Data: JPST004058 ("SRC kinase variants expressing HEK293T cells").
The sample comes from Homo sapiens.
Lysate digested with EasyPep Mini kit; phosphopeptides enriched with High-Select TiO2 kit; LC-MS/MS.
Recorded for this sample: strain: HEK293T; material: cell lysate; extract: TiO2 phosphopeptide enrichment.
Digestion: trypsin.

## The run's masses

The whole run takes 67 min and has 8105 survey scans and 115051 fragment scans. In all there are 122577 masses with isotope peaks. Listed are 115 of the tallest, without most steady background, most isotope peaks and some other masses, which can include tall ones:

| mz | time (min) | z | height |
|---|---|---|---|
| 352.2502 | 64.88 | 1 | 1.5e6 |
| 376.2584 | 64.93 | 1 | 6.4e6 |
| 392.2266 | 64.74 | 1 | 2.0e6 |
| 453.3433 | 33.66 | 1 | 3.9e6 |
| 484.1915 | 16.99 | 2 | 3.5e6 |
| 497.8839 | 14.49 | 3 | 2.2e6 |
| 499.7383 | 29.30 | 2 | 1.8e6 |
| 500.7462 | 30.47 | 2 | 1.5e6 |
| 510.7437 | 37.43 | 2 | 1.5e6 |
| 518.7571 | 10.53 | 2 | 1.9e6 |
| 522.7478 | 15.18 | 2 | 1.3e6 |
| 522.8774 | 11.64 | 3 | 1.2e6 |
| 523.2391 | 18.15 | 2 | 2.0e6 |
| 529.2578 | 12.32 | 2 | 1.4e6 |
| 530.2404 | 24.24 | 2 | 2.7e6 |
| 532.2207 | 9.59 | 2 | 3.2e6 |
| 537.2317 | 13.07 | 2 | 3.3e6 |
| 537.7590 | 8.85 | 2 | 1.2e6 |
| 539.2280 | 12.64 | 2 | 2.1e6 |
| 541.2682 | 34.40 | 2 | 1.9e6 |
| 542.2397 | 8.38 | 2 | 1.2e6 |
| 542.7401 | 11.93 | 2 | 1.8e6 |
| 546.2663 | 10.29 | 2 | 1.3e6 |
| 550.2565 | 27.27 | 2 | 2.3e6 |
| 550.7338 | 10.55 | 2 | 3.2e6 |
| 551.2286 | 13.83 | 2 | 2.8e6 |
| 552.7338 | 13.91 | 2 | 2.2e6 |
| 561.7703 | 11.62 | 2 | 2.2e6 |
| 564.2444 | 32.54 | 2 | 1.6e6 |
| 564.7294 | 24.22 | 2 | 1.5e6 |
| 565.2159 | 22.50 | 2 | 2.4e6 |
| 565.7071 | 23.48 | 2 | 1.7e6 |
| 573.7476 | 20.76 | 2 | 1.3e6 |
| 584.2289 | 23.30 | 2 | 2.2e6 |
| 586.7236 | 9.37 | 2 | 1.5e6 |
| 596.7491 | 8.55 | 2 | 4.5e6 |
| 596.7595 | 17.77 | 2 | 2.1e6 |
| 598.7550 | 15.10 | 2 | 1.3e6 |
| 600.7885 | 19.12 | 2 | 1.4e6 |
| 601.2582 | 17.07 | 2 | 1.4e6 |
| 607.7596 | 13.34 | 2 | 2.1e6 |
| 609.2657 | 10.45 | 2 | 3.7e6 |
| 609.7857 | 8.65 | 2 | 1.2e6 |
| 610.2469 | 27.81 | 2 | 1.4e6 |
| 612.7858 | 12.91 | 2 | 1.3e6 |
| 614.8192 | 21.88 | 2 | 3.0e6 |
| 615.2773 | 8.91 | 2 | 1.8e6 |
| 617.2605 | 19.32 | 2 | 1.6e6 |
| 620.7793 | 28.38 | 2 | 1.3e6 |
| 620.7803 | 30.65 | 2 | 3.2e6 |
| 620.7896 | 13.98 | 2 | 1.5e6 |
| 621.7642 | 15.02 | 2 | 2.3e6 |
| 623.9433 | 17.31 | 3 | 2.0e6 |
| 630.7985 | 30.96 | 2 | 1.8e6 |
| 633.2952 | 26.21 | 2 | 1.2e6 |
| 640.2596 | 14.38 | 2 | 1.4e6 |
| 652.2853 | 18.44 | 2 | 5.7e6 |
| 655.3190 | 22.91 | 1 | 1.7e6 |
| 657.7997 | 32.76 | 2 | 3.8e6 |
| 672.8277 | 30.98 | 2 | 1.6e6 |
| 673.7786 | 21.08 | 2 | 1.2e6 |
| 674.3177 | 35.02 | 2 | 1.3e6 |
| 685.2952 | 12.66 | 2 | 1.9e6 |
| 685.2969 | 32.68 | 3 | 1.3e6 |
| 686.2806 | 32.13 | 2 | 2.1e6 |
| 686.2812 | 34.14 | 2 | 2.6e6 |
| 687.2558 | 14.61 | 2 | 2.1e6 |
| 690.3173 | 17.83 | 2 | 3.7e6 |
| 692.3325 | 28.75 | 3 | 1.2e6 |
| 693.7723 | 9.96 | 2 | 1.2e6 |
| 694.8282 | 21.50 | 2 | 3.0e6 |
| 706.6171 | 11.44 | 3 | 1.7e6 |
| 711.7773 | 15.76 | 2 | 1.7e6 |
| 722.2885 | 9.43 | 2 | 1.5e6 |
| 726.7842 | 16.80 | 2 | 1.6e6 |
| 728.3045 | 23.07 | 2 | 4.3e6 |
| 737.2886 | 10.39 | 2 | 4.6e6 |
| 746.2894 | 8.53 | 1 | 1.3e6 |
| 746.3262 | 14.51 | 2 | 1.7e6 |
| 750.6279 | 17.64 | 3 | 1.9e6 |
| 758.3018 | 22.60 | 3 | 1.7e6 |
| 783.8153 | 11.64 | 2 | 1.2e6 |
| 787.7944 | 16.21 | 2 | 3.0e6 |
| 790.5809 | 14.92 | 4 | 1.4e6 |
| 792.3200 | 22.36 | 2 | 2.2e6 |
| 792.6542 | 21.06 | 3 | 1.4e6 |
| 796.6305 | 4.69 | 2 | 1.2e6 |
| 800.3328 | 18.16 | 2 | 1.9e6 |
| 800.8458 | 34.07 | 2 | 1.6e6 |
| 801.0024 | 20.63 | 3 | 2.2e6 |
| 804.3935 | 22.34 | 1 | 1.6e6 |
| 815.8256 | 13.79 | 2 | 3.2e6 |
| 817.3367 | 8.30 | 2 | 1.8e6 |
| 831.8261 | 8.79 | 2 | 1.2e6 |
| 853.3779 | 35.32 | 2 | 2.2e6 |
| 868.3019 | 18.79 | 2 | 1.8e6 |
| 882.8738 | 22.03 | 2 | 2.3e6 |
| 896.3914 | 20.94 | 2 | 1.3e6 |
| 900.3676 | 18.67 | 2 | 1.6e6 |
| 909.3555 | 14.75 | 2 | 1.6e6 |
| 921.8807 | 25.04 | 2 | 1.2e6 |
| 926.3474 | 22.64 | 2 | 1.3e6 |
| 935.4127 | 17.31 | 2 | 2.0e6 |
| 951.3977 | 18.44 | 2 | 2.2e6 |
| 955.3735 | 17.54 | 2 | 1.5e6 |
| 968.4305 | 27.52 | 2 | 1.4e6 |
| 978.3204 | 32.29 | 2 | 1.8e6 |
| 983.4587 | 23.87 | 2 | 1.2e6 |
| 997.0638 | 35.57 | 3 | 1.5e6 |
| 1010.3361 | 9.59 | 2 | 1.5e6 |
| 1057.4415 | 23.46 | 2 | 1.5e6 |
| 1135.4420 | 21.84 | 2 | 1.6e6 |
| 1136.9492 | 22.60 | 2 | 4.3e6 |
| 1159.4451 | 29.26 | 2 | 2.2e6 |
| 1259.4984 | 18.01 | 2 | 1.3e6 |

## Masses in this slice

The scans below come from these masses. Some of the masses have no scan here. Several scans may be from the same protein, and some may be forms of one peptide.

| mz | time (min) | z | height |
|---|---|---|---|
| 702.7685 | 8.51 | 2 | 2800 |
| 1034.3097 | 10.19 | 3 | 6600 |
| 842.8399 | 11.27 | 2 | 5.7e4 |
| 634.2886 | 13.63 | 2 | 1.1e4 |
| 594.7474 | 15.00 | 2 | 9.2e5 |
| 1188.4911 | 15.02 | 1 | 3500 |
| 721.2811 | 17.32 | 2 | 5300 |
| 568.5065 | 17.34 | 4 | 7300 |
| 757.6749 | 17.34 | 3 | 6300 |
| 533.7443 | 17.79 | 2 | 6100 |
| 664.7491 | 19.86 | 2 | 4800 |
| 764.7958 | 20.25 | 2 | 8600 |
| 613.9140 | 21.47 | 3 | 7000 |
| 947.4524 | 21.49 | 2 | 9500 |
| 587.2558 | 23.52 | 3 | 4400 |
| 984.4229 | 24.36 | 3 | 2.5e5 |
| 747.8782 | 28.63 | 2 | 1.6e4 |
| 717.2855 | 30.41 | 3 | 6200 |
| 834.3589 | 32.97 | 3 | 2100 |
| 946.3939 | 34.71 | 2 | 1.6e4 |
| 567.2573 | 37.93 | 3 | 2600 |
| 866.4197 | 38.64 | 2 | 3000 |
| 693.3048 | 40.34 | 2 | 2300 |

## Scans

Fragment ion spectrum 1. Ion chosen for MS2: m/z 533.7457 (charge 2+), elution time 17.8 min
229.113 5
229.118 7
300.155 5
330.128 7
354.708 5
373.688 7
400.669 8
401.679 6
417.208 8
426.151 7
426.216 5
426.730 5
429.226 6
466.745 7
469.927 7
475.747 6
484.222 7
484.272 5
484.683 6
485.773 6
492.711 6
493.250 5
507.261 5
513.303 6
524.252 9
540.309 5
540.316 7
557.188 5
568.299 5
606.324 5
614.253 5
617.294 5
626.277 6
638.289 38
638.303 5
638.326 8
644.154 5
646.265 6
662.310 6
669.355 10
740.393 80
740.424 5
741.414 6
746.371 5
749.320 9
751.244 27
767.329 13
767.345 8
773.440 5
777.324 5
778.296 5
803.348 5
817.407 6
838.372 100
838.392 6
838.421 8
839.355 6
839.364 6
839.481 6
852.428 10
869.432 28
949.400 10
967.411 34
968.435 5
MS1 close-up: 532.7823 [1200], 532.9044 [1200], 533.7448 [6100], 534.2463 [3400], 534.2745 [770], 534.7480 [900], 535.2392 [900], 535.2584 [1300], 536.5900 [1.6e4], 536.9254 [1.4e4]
Peptide call: VEAENIS[Phospho]PK
Probability: 99%
Other contenders: none in contention
Source protein: Cordon-bleu protein-like 1 (COBLL1, Q53SF7)
Labelled peaks: y4 524.252, y5 638.289, y6 767.329, y7 838.372, y8 967.411, b2 229.118, b3 300.155, y5-H3PO4 540.316, y6-H3PO4 669.355, y6-H2O 749.320, y7-H3PO4 740.393, y8-H3PO4 869.432, y8-H2O 949.400, int EAE 330.128

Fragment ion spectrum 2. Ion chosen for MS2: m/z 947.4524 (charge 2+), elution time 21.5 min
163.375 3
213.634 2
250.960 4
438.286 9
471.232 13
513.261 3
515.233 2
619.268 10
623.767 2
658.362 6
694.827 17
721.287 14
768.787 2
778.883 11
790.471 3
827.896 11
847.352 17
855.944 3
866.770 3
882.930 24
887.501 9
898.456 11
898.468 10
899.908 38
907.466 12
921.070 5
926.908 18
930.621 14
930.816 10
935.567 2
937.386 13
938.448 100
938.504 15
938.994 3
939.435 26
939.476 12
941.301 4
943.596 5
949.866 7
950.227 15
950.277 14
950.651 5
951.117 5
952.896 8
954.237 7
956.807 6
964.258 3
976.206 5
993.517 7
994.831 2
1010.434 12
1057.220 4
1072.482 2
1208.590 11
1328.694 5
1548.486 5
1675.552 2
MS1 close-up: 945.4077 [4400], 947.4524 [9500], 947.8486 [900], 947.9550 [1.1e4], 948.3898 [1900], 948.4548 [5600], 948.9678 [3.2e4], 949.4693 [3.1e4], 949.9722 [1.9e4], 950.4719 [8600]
Peptide call: EGQRPTQPVY[Phospho]QIQNR
Probability: 45%
Other contenders: none in contention
Source protein: Nonsense-mediated mRNA decay factor SMG9 (SMG9, Q9H0W8), if the peptide is right
Labelled peaks: y5 658.362, y14^2 882.930, b4 471.232, b9 993.517, parent-H3PO4^2 898.468, parent-H2O^2 938.448

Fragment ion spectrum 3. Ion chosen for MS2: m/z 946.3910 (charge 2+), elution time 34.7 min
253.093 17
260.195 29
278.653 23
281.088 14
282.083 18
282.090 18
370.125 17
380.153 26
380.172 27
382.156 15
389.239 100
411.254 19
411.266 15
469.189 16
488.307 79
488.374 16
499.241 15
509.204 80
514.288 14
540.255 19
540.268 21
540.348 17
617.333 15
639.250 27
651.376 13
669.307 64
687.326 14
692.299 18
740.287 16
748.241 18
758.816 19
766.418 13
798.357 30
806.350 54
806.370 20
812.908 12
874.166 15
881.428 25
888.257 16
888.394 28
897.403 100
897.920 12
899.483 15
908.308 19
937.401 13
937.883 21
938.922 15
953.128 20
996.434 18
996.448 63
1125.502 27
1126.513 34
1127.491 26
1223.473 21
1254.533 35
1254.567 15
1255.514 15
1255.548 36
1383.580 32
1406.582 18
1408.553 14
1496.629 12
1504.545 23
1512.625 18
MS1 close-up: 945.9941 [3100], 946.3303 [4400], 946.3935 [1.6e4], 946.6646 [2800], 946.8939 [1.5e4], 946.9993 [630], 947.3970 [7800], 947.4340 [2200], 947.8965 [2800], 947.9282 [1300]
Peptide call: S[Phospho]IVEEEEDDDYVELK
Probability: 99%
Other contenders: none in contention
Source protein: Lipopolysaccharide-responsive and beige-like anchor protein (LRBA, P50851)
Labelled peaks: y2 260.195, y3 389.239, y4 488.307, y5 651.376, y7 881.428, y8 996.448, y9 1125.502, y10 1254.533, y11 1383.580, y11^2 692.299, y12 1512.625, y13^2 806.350, b2 281.088, b3 380.153, b4 509.204, b5-H3PO4 540.268, b6-H3PO4 669.307, b7-H3PO4 798.357, a2 253.093, parent-H3PO4^2 897.403, parent-H2O^2 937.401, parent-NH3^2 937.883, y9 iso1 1126.513

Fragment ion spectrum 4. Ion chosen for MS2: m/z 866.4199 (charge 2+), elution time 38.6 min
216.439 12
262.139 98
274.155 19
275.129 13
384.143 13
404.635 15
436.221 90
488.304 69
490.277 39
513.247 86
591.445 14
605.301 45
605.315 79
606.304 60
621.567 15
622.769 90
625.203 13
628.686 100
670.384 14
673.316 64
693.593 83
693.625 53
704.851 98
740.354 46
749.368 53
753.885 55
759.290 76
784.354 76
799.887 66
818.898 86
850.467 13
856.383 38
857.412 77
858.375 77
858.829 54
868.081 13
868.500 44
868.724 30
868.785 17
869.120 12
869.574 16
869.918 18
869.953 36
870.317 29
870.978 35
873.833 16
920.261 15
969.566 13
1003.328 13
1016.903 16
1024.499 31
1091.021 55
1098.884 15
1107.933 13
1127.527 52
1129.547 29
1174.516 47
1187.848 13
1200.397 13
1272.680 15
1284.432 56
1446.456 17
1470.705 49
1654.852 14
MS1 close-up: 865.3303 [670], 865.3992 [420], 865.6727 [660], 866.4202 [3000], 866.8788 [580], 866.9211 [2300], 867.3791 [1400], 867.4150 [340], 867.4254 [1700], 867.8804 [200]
Peptide call: AYVRDPY[Phospho]ALDLIDK
Probability: 90%
Other contenders: none in contention
Source protein: Cyclin-dependent kinase 9 (CDK9, P50750)
Labelled peaks: y2 262.139, y4 488.304, y9 1127.527, y12^2 749.368, b4 490.277, b5 605.301, b10^2 622.769, b12 1470.705, y12-H2O^2 740.354, b13-H2O^2 784.354, parent-H2O^2 857.412

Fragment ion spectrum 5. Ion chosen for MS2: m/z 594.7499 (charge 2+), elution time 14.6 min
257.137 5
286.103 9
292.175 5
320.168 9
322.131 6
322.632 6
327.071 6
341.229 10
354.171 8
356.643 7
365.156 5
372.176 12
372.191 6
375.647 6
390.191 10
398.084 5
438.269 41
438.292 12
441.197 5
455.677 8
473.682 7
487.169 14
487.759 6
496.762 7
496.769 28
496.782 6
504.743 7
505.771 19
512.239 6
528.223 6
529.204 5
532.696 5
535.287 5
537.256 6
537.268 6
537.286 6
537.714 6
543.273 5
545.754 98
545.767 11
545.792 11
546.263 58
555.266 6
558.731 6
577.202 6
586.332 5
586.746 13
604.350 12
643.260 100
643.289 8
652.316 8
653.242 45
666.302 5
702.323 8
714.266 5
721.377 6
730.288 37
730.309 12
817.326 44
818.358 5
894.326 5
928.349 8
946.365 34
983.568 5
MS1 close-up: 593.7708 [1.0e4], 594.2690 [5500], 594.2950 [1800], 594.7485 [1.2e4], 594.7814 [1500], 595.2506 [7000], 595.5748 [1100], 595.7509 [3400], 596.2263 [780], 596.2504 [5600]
Peptide call: EIESSPQY[Phospho]R
Probability: 99%
Other contenders: none in contention
Source protein: Ataxin-2-like protein (ATXN2L, Q8WWM7)
Labelled peaks: y4 643.260, y4^2 322.131, y5 730.288, y6 817.326, y7 946.365, y7^2 473.682, b3 372.176, b6 643.289, y5-H2O^2 356.643, y7-H2O 928.349, b3-H2O 354.171, b4-H2O 441.197, b5-H2O 528.223, parent-H3PO4^2 545.767

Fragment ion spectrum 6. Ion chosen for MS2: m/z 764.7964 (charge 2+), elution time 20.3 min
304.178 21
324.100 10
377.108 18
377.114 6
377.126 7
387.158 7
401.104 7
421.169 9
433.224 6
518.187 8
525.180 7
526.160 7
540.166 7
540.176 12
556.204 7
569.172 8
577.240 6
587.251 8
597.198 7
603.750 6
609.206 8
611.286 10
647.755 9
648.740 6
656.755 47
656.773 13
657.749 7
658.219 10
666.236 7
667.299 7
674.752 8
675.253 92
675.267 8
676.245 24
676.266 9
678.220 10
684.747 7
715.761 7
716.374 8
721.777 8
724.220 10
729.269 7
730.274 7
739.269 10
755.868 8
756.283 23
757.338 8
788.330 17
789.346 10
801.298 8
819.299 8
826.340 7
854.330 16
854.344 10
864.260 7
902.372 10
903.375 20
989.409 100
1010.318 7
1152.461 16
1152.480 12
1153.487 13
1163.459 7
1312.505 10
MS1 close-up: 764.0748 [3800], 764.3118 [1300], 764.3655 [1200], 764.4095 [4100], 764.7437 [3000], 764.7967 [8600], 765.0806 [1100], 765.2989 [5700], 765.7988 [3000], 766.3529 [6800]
Peptide call: SEC[Carbamidomethyl]YSNIY[Phospho]EQR
Probability: 99%
Other contenders: none in contention
Source protein: Zinc finger FYVE domain-containing protein 9 (ZFYVE9, O95405)
Labelled peaks: y4 675.253, y5 788.330, y6 902.372, y7 989.409, y8 1152.480, y9 1312.505, y9^2 656.755, b3 377.114, b4 540.176, b7 854.330, y4-NH3 658.219, y9-H2O^2 647.755, b5-H2O 609.206, b6-NH3 724.220, a7 826.340, parent-NH3^2 756.283, int C[Carbamidomethyl]Y 324.100, int C[Carbamidomethyl]YSN 525.180, y8 iso1 1153.487

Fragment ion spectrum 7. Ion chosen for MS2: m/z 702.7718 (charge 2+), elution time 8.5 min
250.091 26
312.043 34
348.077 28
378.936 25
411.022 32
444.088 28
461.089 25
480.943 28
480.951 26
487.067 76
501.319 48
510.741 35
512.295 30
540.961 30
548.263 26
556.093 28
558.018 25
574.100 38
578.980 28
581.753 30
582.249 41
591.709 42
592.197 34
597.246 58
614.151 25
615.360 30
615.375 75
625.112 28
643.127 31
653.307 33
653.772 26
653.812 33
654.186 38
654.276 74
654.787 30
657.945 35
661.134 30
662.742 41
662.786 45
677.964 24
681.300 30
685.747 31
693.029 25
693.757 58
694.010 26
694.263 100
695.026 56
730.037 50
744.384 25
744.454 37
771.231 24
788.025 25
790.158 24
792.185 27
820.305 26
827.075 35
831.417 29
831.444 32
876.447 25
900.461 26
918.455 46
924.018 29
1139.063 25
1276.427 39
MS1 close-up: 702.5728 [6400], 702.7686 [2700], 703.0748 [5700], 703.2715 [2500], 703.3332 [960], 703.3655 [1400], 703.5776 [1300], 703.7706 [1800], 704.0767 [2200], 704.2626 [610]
Peptide call: Y[Phospho]Y[Phospho]SSENTRPK
Probability: 90%
Other contenders: none in contention
Source protein: Structural maintenance of chromosomes protein 6 (SMC6, Q96SB8)
Labelled peaks: y4 501.319, y5 615.360, y7 831.444, y8 918.455, b2 487.067, b3 574.100, b4 661.134, b5 790.158, y8-H2O 900.461, b3-H2O 556.093, b4-H2O 643.127, parent-H3PO4^2 653.772, parent-H2O^2 693.757, parent-NH3^2 694.263

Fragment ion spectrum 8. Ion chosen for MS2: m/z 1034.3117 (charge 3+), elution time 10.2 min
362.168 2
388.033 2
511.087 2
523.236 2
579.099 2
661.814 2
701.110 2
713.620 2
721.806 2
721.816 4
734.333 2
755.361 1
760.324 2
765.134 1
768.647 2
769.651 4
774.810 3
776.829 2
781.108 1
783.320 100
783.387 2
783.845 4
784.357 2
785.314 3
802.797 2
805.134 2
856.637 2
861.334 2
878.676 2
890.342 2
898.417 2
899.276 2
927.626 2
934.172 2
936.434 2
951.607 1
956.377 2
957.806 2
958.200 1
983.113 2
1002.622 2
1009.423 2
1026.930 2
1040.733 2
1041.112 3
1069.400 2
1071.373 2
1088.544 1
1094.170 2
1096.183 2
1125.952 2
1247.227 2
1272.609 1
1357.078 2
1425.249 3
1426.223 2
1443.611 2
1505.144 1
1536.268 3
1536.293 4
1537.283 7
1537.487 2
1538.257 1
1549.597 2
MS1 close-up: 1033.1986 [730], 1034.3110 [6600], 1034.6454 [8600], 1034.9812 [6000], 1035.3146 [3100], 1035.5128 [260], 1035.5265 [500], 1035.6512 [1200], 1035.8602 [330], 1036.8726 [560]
Peptide call: unassigned

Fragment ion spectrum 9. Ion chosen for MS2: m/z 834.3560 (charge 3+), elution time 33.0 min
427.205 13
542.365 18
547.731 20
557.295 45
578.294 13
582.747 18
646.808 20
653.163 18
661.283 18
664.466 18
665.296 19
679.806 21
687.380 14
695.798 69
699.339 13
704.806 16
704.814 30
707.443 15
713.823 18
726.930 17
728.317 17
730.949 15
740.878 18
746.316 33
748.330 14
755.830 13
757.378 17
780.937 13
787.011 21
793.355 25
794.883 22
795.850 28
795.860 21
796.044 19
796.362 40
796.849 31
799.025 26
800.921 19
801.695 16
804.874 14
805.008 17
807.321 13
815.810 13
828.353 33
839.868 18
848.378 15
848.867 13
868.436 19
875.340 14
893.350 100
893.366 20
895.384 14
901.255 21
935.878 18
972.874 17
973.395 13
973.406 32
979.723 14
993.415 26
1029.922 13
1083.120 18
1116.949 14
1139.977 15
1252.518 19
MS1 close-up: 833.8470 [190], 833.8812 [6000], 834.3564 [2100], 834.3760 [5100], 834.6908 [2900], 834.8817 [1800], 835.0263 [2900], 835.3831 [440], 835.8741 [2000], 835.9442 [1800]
Peptide call: AATEALGEKS[Phospho]PDSATVSGY[Phospho]DIMK
Probability: 50%
Other contenders: AATEALGEKSPDS[Phospho]ATVSGY[Phospho]DIMK, probability 25%; AATEALGEKSPDSAT[Phospho]VSGY[Phospho]DIMK, probability 5%
The doubt is over which residue is modified.
Source protein: Myosin phosphatase Rho-interacting protein (MPRIP, Q6WCQ1)
Labelled peaks (first sequence): y7 893.350, y10^2 582.747, y14^2 815.810, b6 557.295, b14^2 704.806, b16^2 804.874, b17^2 848.378, y7-H2O 875.340, y16-H3PO4^2 895.384, y16-NH3^2 935.878, b14-H2O^2 695.798, b15-H2O^2 746.316, b16-H2O^2 795.860, b17-NH3^2 839.868, parent-H3PO4^3 801.695, parent-H2O^3 828.353, b16-H2O^2 iso1 796.362

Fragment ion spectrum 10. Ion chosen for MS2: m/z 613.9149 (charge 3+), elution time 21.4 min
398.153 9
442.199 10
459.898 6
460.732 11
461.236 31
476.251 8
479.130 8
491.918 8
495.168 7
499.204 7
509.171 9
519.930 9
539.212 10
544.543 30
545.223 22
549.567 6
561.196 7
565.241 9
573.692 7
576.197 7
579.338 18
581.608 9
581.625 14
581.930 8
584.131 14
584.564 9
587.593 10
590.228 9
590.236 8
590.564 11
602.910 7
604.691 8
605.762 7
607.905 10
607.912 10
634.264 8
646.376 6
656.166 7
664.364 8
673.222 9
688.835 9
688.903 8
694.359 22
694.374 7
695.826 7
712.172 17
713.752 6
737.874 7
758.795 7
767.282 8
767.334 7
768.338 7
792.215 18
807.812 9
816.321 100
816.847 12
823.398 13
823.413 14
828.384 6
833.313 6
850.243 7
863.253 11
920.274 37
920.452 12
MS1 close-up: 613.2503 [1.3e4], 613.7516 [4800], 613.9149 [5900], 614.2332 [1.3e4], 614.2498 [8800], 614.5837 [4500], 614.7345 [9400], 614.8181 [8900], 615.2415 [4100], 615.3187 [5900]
Peptide call: AHPY[Phospho]Y[Phospho]AGPEDGPHLR
Probability: 99%
Other contenders: none in contention
Source protein: TBC1 domain family member 25 (TBC1D25, Q3MII6)
Labelled peaks: y5 579.338, y6 694.359, y7 823.413, y8 920.452, y8^2 460.732, y13^2 816.321, y14^3 590.236, b5 792.215, b6 863.253, b7 920.274, b8^2 509.171, b9^2 573.692, b14^2 833.313, y12-H2O^2 758.795, y13-NH3^2 807.812, parent-H2O^3 607.912

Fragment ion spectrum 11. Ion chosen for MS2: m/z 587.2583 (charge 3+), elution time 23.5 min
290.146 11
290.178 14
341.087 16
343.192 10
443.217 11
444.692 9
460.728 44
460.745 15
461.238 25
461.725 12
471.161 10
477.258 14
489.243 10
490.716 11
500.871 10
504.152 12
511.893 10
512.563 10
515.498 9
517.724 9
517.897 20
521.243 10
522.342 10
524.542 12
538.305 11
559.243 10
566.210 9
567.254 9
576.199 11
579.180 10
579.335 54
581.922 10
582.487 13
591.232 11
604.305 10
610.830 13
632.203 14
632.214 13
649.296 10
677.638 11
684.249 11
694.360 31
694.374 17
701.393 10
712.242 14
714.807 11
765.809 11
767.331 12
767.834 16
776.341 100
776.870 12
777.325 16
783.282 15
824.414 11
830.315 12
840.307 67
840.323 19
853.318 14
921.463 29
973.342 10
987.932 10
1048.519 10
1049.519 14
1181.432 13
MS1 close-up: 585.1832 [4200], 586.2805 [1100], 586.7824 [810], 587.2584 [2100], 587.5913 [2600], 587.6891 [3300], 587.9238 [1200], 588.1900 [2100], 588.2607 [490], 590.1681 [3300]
Against scan 10, the neutral mass is about 79.97 Da lighter. Recurring here: scan 10's y5, y6 and y8^2. Shifted by that mass, divided by the ion's charge: that scan's b5 to 712.242, b6 to 783.282, b7 to 840.307, y13^2 to 776.341.
Peptide call: AHPY[Phospho]YAGPEDGPHLR
Probability: 60%
Other contenders: AHPYY[Phospho]AGPEDGPHLR, probability 30%
The doubt is over which residue is modified.
Source protein: TBC1 domain family member 25 (TBC1D25, Q3MII6)
Labelled peaks (first sequence): y5 579.335, y6 694.360, y8^2 460.728, y9^2 489.243, y10 1048.519, y13^2 776.341, b5 712.242, b6 783.282, b7 840.307, b10 1181.432, y13-H2O^2 767.331, y13-NH3^2 767.834, a5 684.249, int PY[Phospho]Y 504.152, int PY[Phospho]YAG 632.214

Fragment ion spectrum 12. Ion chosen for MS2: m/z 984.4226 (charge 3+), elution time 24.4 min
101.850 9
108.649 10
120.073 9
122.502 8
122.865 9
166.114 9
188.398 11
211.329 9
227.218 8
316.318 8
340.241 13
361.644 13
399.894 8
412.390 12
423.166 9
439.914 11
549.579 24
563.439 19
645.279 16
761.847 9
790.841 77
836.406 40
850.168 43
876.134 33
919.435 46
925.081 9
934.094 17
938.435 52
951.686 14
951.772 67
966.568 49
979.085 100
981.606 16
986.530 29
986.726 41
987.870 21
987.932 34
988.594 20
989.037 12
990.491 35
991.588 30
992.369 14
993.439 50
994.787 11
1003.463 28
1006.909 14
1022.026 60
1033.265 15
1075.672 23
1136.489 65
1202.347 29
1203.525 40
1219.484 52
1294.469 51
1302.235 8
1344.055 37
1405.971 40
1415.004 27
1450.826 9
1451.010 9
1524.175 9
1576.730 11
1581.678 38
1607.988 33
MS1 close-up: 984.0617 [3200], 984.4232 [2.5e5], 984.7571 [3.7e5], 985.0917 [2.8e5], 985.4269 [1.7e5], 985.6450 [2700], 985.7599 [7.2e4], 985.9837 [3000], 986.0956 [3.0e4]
Peptide call: none found

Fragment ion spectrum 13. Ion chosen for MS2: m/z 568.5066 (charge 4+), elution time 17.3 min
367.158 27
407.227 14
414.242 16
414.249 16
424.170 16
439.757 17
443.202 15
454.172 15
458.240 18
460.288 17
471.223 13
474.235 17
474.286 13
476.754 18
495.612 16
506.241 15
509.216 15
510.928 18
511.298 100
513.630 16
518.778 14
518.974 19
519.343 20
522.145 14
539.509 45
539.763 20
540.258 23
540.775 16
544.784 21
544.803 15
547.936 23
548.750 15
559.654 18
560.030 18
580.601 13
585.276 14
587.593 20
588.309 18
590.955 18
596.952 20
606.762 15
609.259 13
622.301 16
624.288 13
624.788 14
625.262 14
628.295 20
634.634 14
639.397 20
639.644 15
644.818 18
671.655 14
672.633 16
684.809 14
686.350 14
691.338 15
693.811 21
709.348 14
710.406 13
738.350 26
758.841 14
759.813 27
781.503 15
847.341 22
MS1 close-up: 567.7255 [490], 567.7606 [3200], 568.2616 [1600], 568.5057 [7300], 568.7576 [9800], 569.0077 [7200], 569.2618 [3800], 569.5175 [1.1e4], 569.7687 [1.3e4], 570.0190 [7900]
Peptide call: QQQEELEAEHGT[Phospho]GDKPAAPR
Probability: 90%
Other contenders: none in contention
Source protein: Bystin (BYSL, Q13895)
Labelled peaks: y4 414.249, y5 511.298, y6 639.397, y13^2 693.811, y11-H3PO4^2 544.784, y13-H3PO4^2 644.818, y13-H2O^2 684.809, y14-H3PO4^2 709.348, b5-H2O 625.262, b6-H2O 738.350

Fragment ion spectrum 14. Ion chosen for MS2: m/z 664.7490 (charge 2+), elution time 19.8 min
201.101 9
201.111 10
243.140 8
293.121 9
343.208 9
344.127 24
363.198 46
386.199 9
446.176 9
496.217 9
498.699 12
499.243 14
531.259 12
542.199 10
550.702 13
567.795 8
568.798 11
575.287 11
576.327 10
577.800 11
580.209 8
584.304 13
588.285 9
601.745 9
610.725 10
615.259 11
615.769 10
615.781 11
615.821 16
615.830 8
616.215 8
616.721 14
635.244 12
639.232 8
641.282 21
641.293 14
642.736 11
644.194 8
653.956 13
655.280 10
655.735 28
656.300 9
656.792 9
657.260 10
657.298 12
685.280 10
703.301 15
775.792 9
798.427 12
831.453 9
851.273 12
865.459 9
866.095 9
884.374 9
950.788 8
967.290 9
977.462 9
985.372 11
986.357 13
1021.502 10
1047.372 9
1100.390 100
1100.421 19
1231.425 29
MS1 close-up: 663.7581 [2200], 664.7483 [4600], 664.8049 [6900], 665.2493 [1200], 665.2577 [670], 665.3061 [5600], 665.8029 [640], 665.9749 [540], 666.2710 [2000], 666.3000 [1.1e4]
Peptide call: PMDTY[Phospho]YDSTR
Probability: 95%
Other contenders: none in contention
Source protein: Cytoplasmic dynein 2 heavy chain 1 (DYNC2H1, Q8NCM8)
Labelled peaks: y3 363.198, y5 641.293, y7 985.372, y8 1100.390, y8^2 550.702, y9 1231.425, y9^2 616.215, b3 344.127, b6 851.273, parent-H3PO4^2 615.769, parent-H2O^2 655.735

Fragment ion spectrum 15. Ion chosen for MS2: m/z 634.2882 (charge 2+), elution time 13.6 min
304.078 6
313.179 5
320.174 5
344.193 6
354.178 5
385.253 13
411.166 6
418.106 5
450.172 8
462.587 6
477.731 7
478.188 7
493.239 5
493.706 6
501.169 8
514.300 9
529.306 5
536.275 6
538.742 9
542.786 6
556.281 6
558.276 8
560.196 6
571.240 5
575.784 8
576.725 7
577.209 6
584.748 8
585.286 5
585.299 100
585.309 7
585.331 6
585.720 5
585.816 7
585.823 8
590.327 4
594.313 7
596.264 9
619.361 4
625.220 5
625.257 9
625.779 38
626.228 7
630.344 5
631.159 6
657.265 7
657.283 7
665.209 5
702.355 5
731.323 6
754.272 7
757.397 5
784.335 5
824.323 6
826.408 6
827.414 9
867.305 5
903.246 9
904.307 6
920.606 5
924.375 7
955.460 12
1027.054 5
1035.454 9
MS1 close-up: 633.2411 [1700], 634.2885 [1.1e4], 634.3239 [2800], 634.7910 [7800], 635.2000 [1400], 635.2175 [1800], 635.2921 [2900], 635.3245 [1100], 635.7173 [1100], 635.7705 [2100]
Peptide call: SKQS[Phospho]QDEPLR
Probability: 60%
Other contenders: none in contention
Source protein: TAR DNA-binding protein 43 (TARDBP, Q13148), if the peptide is right
Labelled peaks: y3 385.253, y4 514.300, y6 757.397, y7 924.375, b3 344.193, b6 754.272, y7-H3PO4 826.408, y8-H3PO4^2 477.731, parent-H3PO4^2 585.299, parent-NH3^2 625.779

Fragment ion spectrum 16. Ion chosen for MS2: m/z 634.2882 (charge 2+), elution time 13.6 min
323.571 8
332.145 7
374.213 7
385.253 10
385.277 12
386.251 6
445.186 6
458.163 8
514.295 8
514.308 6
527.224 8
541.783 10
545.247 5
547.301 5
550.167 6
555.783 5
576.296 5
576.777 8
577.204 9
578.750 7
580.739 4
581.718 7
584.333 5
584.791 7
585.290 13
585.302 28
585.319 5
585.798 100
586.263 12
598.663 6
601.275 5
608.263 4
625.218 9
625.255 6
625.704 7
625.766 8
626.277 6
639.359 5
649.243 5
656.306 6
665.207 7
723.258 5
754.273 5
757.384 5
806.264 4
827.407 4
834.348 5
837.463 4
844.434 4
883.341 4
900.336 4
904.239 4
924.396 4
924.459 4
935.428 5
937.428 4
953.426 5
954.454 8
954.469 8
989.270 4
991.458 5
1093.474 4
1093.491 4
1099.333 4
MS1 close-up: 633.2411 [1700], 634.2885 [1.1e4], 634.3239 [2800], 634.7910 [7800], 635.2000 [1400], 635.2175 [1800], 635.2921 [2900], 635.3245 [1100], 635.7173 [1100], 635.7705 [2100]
Peptide call: SKQS[Phospho]QDEPLR
Probability: 90%
Other contenders: none in contention
Source protein: TAR DNA-binding protein 43 (TARDBP, Q13148)
Labelled peaks: y3 385.253, y4 514.295, y6 757.384, y7 924.396, b6 754.273, b9 1093.474, y8-H3PO4 954.469, y9-H3PO4^2 541.783, b6-H3PO4 656.306, parent-H3PO4^2 585.302, parent-NH3^2 625.766

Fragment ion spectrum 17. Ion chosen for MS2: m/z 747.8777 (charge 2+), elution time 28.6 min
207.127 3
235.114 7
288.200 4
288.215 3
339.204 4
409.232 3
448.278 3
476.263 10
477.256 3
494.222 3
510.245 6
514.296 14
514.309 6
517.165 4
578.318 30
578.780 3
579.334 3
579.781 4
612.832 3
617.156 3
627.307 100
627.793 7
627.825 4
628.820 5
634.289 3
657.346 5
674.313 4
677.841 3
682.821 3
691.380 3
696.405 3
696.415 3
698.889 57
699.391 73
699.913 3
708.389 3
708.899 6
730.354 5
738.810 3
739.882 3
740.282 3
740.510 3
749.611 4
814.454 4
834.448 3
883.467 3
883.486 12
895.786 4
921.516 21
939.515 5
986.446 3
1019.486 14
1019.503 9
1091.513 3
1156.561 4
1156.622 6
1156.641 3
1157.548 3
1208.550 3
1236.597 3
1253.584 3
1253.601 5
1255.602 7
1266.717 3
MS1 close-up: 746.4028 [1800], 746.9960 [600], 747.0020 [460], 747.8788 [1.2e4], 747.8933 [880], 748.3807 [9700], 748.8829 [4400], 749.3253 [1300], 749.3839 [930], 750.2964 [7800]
Peptide call: LQPHPQLS[Phospho]PEIR
Probability: 99%
Other contenders: none in contention
Source protein: Bystin (BYSL, Q13895)
Labelled peaks: y2 288.200, y4 514.296, y8 1019.486, y8^2 510.245, y9 1156.561, y9^2 578.780, y10 1253.601, y10^2 627.307, b3 339.204, b4 476.263, b7 814.454, y6-H3PO4 696.405, y8-H3PO4 921.516, y10-NH3 1236.597, y10-H3PO4^2 578.318, y11-NH3^2 682.821, b8-H3PO4 883.486, parent-H3PO4^2 698.889, parent-H3PO4^2 iso1 699.391

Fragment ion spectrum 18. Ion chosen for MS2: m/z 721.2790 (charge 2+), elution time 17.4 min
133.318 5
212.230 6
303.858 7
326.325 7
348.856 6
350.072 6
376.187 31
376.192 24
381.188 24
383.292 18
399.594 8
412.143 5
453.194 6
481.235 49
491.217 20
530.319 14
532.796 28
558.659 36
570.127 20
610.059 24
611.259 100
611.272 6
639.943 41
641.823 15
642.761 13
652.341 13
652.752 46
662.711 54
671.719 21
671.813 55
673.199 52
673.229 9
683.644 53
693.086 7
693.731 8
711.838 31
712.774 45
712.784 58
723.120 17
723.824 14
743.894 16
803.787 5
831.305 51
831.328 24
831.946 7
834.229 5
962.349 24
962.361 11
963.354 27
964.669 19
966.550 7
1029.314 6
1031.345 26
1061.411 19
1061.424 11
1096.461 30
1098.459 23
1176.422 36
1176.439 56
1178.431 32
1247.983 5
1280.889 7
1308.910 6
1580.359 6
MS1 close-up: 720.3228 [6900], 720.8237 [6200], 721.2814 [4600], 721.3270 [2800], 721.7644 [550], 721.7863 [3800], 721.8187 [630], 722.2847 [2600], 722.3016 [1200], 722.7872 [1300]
Peptide call: HQDVMPY[Phospho]DSNR
Probability: 99%
Other contenders: none in contention
Source protein: Tyrosine-protein phosphatase non-receptor type 23 (PTPN23, Q9H3S7)
Labelled peaks: y3 376.192, y4 491.217, y6 831.305, y7 962.349, y8 1061.411, y9 1176.439, y10^2 652.752, b5 611.259, parent-NH3^2 712.774, y7 iso1 963.354

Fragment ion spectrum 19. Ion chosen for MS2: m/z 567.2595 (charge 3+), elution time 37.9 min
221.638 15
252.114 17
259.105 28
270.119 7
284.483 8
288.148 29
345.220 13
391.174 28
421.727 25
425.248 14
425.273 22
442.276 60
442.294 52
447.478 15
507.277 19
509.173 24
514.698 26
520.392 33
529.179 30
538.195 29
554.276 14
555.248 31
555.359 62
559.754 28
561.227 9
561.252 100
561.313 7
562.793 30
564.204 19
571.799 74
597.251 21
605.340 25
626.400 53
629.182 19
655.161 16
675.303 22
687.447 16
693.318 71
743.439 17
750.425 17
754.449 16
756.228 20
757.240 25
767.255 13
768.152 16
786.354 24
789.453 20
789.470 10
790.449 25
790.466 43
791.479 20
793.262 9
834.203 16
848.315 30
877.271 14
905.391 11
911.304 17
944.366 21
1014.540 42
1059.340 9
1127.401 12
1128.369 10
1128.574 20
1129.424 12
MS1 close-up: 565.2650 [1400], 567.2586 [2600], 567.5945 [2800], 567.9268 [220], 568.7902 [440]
Peptide call: QWY[Phospho]ESHYALPLGR
Probability: 99%
Other contenders: none in contention
Source protein: Small ribosomal subunit protein eS8 (RPS8, P62241)
Labelled peaks: y3 345.220, y4 442.276, y4^2 221.638, y5 555.359, y6 626.400, y7 789.470, y9^2 507.277, y10^2 571.799, y11^2 693.318, y12^2 786.354, b6 911.304, y4-NH3 425.248, y10-H2O^2 562.793, b5-H2O 756.228, b7-NH3^2 529.179, b8-H2O 1127.401, b8-NH3 1128.369, b8-H2O^2 564.204, parent-H2O^3 561.252

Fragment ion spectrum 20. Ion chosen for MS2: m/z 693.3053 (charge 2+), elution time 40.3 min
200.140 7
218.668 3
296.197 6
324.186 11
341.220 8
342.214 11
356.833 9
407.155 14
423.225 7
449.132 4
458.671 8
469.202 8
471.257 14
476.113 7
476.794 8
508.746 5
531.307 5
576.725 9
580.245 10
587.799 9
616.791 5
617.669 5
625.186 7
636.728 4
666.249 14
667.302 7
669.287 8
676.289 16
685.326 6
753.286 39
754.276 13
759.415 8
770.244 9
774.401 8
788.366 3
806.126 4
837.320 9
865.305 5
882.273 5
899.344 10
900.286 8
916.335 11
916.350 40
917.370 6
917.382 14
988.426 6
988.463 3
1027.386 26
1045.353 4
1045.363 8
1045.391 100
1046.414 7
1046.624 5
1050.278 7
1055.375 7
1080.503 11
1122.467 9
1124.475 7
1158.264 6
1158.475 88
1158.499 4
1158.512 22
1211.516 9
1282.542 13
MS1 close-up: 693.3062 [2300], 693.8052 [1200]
Peptide call: NLLEYSY[Phospho]FEK
Probability: 99%
Other contenders: none in contention
Source protein: Zinc finger protein 738 (ZNF738, Q8NE65)
Labelled peaks: y3 423.225, y4 666.249, y5 753.286, y6 916.350, y7 1045.391, y8 1158.475, b3 341.220, y7-H2O 1027.386, a2 200.140

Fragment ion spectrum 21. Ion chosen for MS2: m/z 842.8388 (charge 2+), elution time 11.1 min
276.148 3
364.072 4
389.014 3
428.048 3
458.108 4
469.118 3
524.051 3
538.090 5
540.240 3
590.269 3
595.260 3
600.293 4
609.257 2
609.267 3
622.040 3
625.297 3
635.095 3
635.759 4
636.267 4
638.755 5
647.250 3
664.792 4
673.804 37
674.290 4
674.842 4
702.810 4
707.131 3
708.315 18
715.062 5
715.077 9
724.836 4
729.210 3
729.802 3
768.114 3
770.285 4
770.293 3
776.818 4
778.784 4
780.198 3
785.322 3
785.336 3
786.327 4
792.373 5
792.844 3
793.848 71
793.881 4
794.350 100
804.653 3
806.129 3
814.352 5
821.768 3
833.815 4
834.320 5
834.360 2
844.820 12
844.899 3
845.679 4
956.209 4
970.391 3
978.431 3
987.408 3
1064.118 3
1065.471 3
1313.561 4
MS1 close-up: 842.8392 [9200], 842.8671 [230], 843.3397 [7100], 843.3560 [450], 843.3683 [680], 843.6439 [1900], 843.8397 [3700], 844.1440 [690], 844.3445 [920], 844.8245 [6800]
Peptide call: GNS[Phospho]PPSSGEAC[Carbamidomethyl]REEK
Probability: 90%
Other contenders: none in contention
Source protein: N-alpha-acetyltransferase 10 (NAA10, P41227)
Labelled peaks: y6 792.373, y8 978.431, y9 1065.471, y12^2 673.804, y12-H2O^2 664.792, y13-H3PO4^2 708.315, b7-H3PO4 609.267, parent-H3PO4^2 793.848, parent-H2O^2 833.815, parent-NH3^2 834.320, parent-H3PO4^2 iso1 794.350

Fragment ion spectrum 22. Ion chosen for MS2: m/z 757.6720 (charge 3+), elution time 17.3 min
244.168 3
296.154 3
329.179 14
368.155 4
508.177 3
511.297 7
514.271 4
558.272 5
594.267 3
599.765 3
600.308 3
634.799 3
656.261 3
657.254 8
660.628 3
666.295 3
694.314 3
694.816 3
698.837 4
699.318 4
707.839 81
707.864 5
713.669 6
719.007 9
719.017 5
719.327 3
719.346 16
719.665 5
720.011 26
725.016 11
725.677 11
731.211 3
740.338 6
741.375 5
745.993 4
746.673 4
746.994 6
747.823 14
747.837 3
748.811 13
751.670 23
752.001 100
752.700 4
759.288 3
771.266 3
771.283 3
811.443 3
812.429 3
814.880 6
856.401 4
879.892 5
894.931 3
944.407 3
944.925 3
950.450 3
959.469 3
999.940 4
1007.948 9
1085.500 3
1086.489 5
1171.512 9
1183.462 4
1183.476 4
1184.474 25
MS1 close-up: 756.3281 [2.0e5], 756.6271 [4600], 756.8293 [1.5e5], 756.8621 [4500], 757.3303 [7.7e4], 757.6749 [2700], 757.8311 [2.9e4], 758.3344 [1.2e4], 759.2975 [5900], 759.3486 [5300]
Peptide call: QQQEELEAEHGT[Phospho]GDKPAAPR
Probability: 90%
Other contenders: none in contention
Source protein: Bystin (BYSL, Q13895)
Labelled peaks: y5 511.297, y8 811.443, y15^2 814.880, y18^2 1007.948, b13^2 759.288, y17-H3PO4^2 894.931, b3-NH3 368.155, parent-H3PO4^3 725.016, parent-H2O^3 751.670, parent-NH3^3 752.001

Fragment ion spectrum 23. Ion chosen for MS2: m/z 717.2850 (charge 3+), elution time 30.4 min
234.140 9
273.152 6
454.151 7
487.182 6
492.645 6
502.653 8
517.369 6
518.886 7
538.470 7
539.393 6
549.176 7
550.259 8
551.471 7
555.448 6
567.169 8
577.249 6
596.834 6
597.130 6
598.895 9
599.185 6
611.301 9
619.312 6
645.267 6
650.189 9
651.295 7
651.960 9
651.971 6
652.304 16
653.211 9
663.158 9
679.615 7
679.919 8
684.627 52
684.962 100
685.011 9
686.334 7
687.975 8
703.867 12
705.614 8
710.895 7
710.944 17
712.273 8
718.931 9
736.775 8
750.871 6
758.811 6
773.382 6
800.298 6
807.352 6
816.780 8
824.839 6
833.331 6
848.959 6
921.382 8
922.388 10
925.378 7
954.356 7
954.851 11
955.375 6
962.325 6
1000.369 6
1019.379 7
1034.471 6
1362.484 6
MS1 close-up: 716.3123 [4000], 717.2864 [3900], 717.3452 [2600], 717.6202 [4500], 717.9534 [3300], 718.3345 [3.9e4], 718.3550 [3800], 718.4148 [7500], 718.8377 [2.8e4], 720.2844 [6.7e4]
Peptide call: no confident match

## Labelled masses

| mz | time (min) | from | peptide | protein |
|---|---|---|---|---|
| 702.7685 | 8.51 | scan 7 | Y[Phospho]Y[Phospho]SSENTRPK | SMC6 |
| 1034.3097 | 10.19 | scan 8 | unknown | - |
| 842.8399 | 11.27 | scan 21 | GNS[Phospho]PPSSGEAC[Carbamidomethyl]REEK | NAA10 |
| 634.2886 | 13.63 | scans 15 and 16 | SKQS[Phospho]QDEPLR | TARDBP |
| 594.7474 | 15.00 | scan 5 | EIESSPQY[Phospho]R | ATXN2L |
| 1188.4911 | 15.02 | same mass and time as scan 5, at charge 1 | EIESSPQY[Phospho]R | ATXN2L |
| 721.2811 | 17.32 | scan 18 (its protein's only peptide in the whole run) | HQDVMPY[Phospho]DSNR | PTPN23 (rests on one peptide) |
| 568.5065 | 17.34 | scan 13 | QQQEELEAEHGT[Phospho]GDKPAAPR | BYSL |
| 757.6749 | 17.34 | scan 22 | QQQEELEAEHGT[Phospho]GDKPAAPR | BYSL |
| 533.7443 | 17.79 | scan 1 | VEAENIS[Phospho]PK | COBLL1 |
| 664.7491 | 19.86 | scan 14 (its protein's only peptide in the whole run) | PMDTY[Phospho]YDSTR | DYNC2H1 (rests on one peptide) |
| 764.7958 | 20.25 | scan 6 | SEC[Carbamidomethyl]YSNIY[Phospho]EQR | ZFYVE9 |
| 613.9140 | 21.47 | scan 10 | AHPY[Phospho]Y[Phospho]AGPEDGPHLR | TBC1D25 |
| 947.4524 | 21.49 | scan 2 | EGQRPTQPVY[Phospho]QIQNR (only a guess) | SMG9, if the peptide is right |
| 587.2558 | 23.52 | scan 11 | AHPY[Phospho]YAGPEDGPHLR (site uncertain) | TBC1D25 |
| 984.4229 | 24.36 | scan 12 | unknown | - |
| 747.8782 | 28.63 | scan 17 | LQPHPQLS[Phospho]PEIR | BYSL |
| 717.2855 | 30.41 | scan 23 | unknown | - |
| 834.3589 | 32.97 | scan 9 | AATEALGEKS[Phospho]PDSATVSGY[Phospho]DIMK (site uncertain) | MPRIP |
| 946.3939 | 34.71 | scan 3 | S[Phospho]IVEEEEDDDYVELK | LRBA |
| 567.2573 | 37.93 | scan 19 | QWY[Phospho]ESHYALPLGR | RPS8 |
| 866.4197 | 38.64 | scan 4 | AYVRDPY[Phospho]ALDLIDK | CDK9 |
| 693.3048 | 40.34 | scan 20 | NLLEYSY[Phospho]FEK | ZNF738 |

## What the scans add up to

- Scans 13, 17 and 22: 2 peptides of Bystin (BYSL, Q13895). These scans cover residues 64-83 and 407-418 of its 437 residues.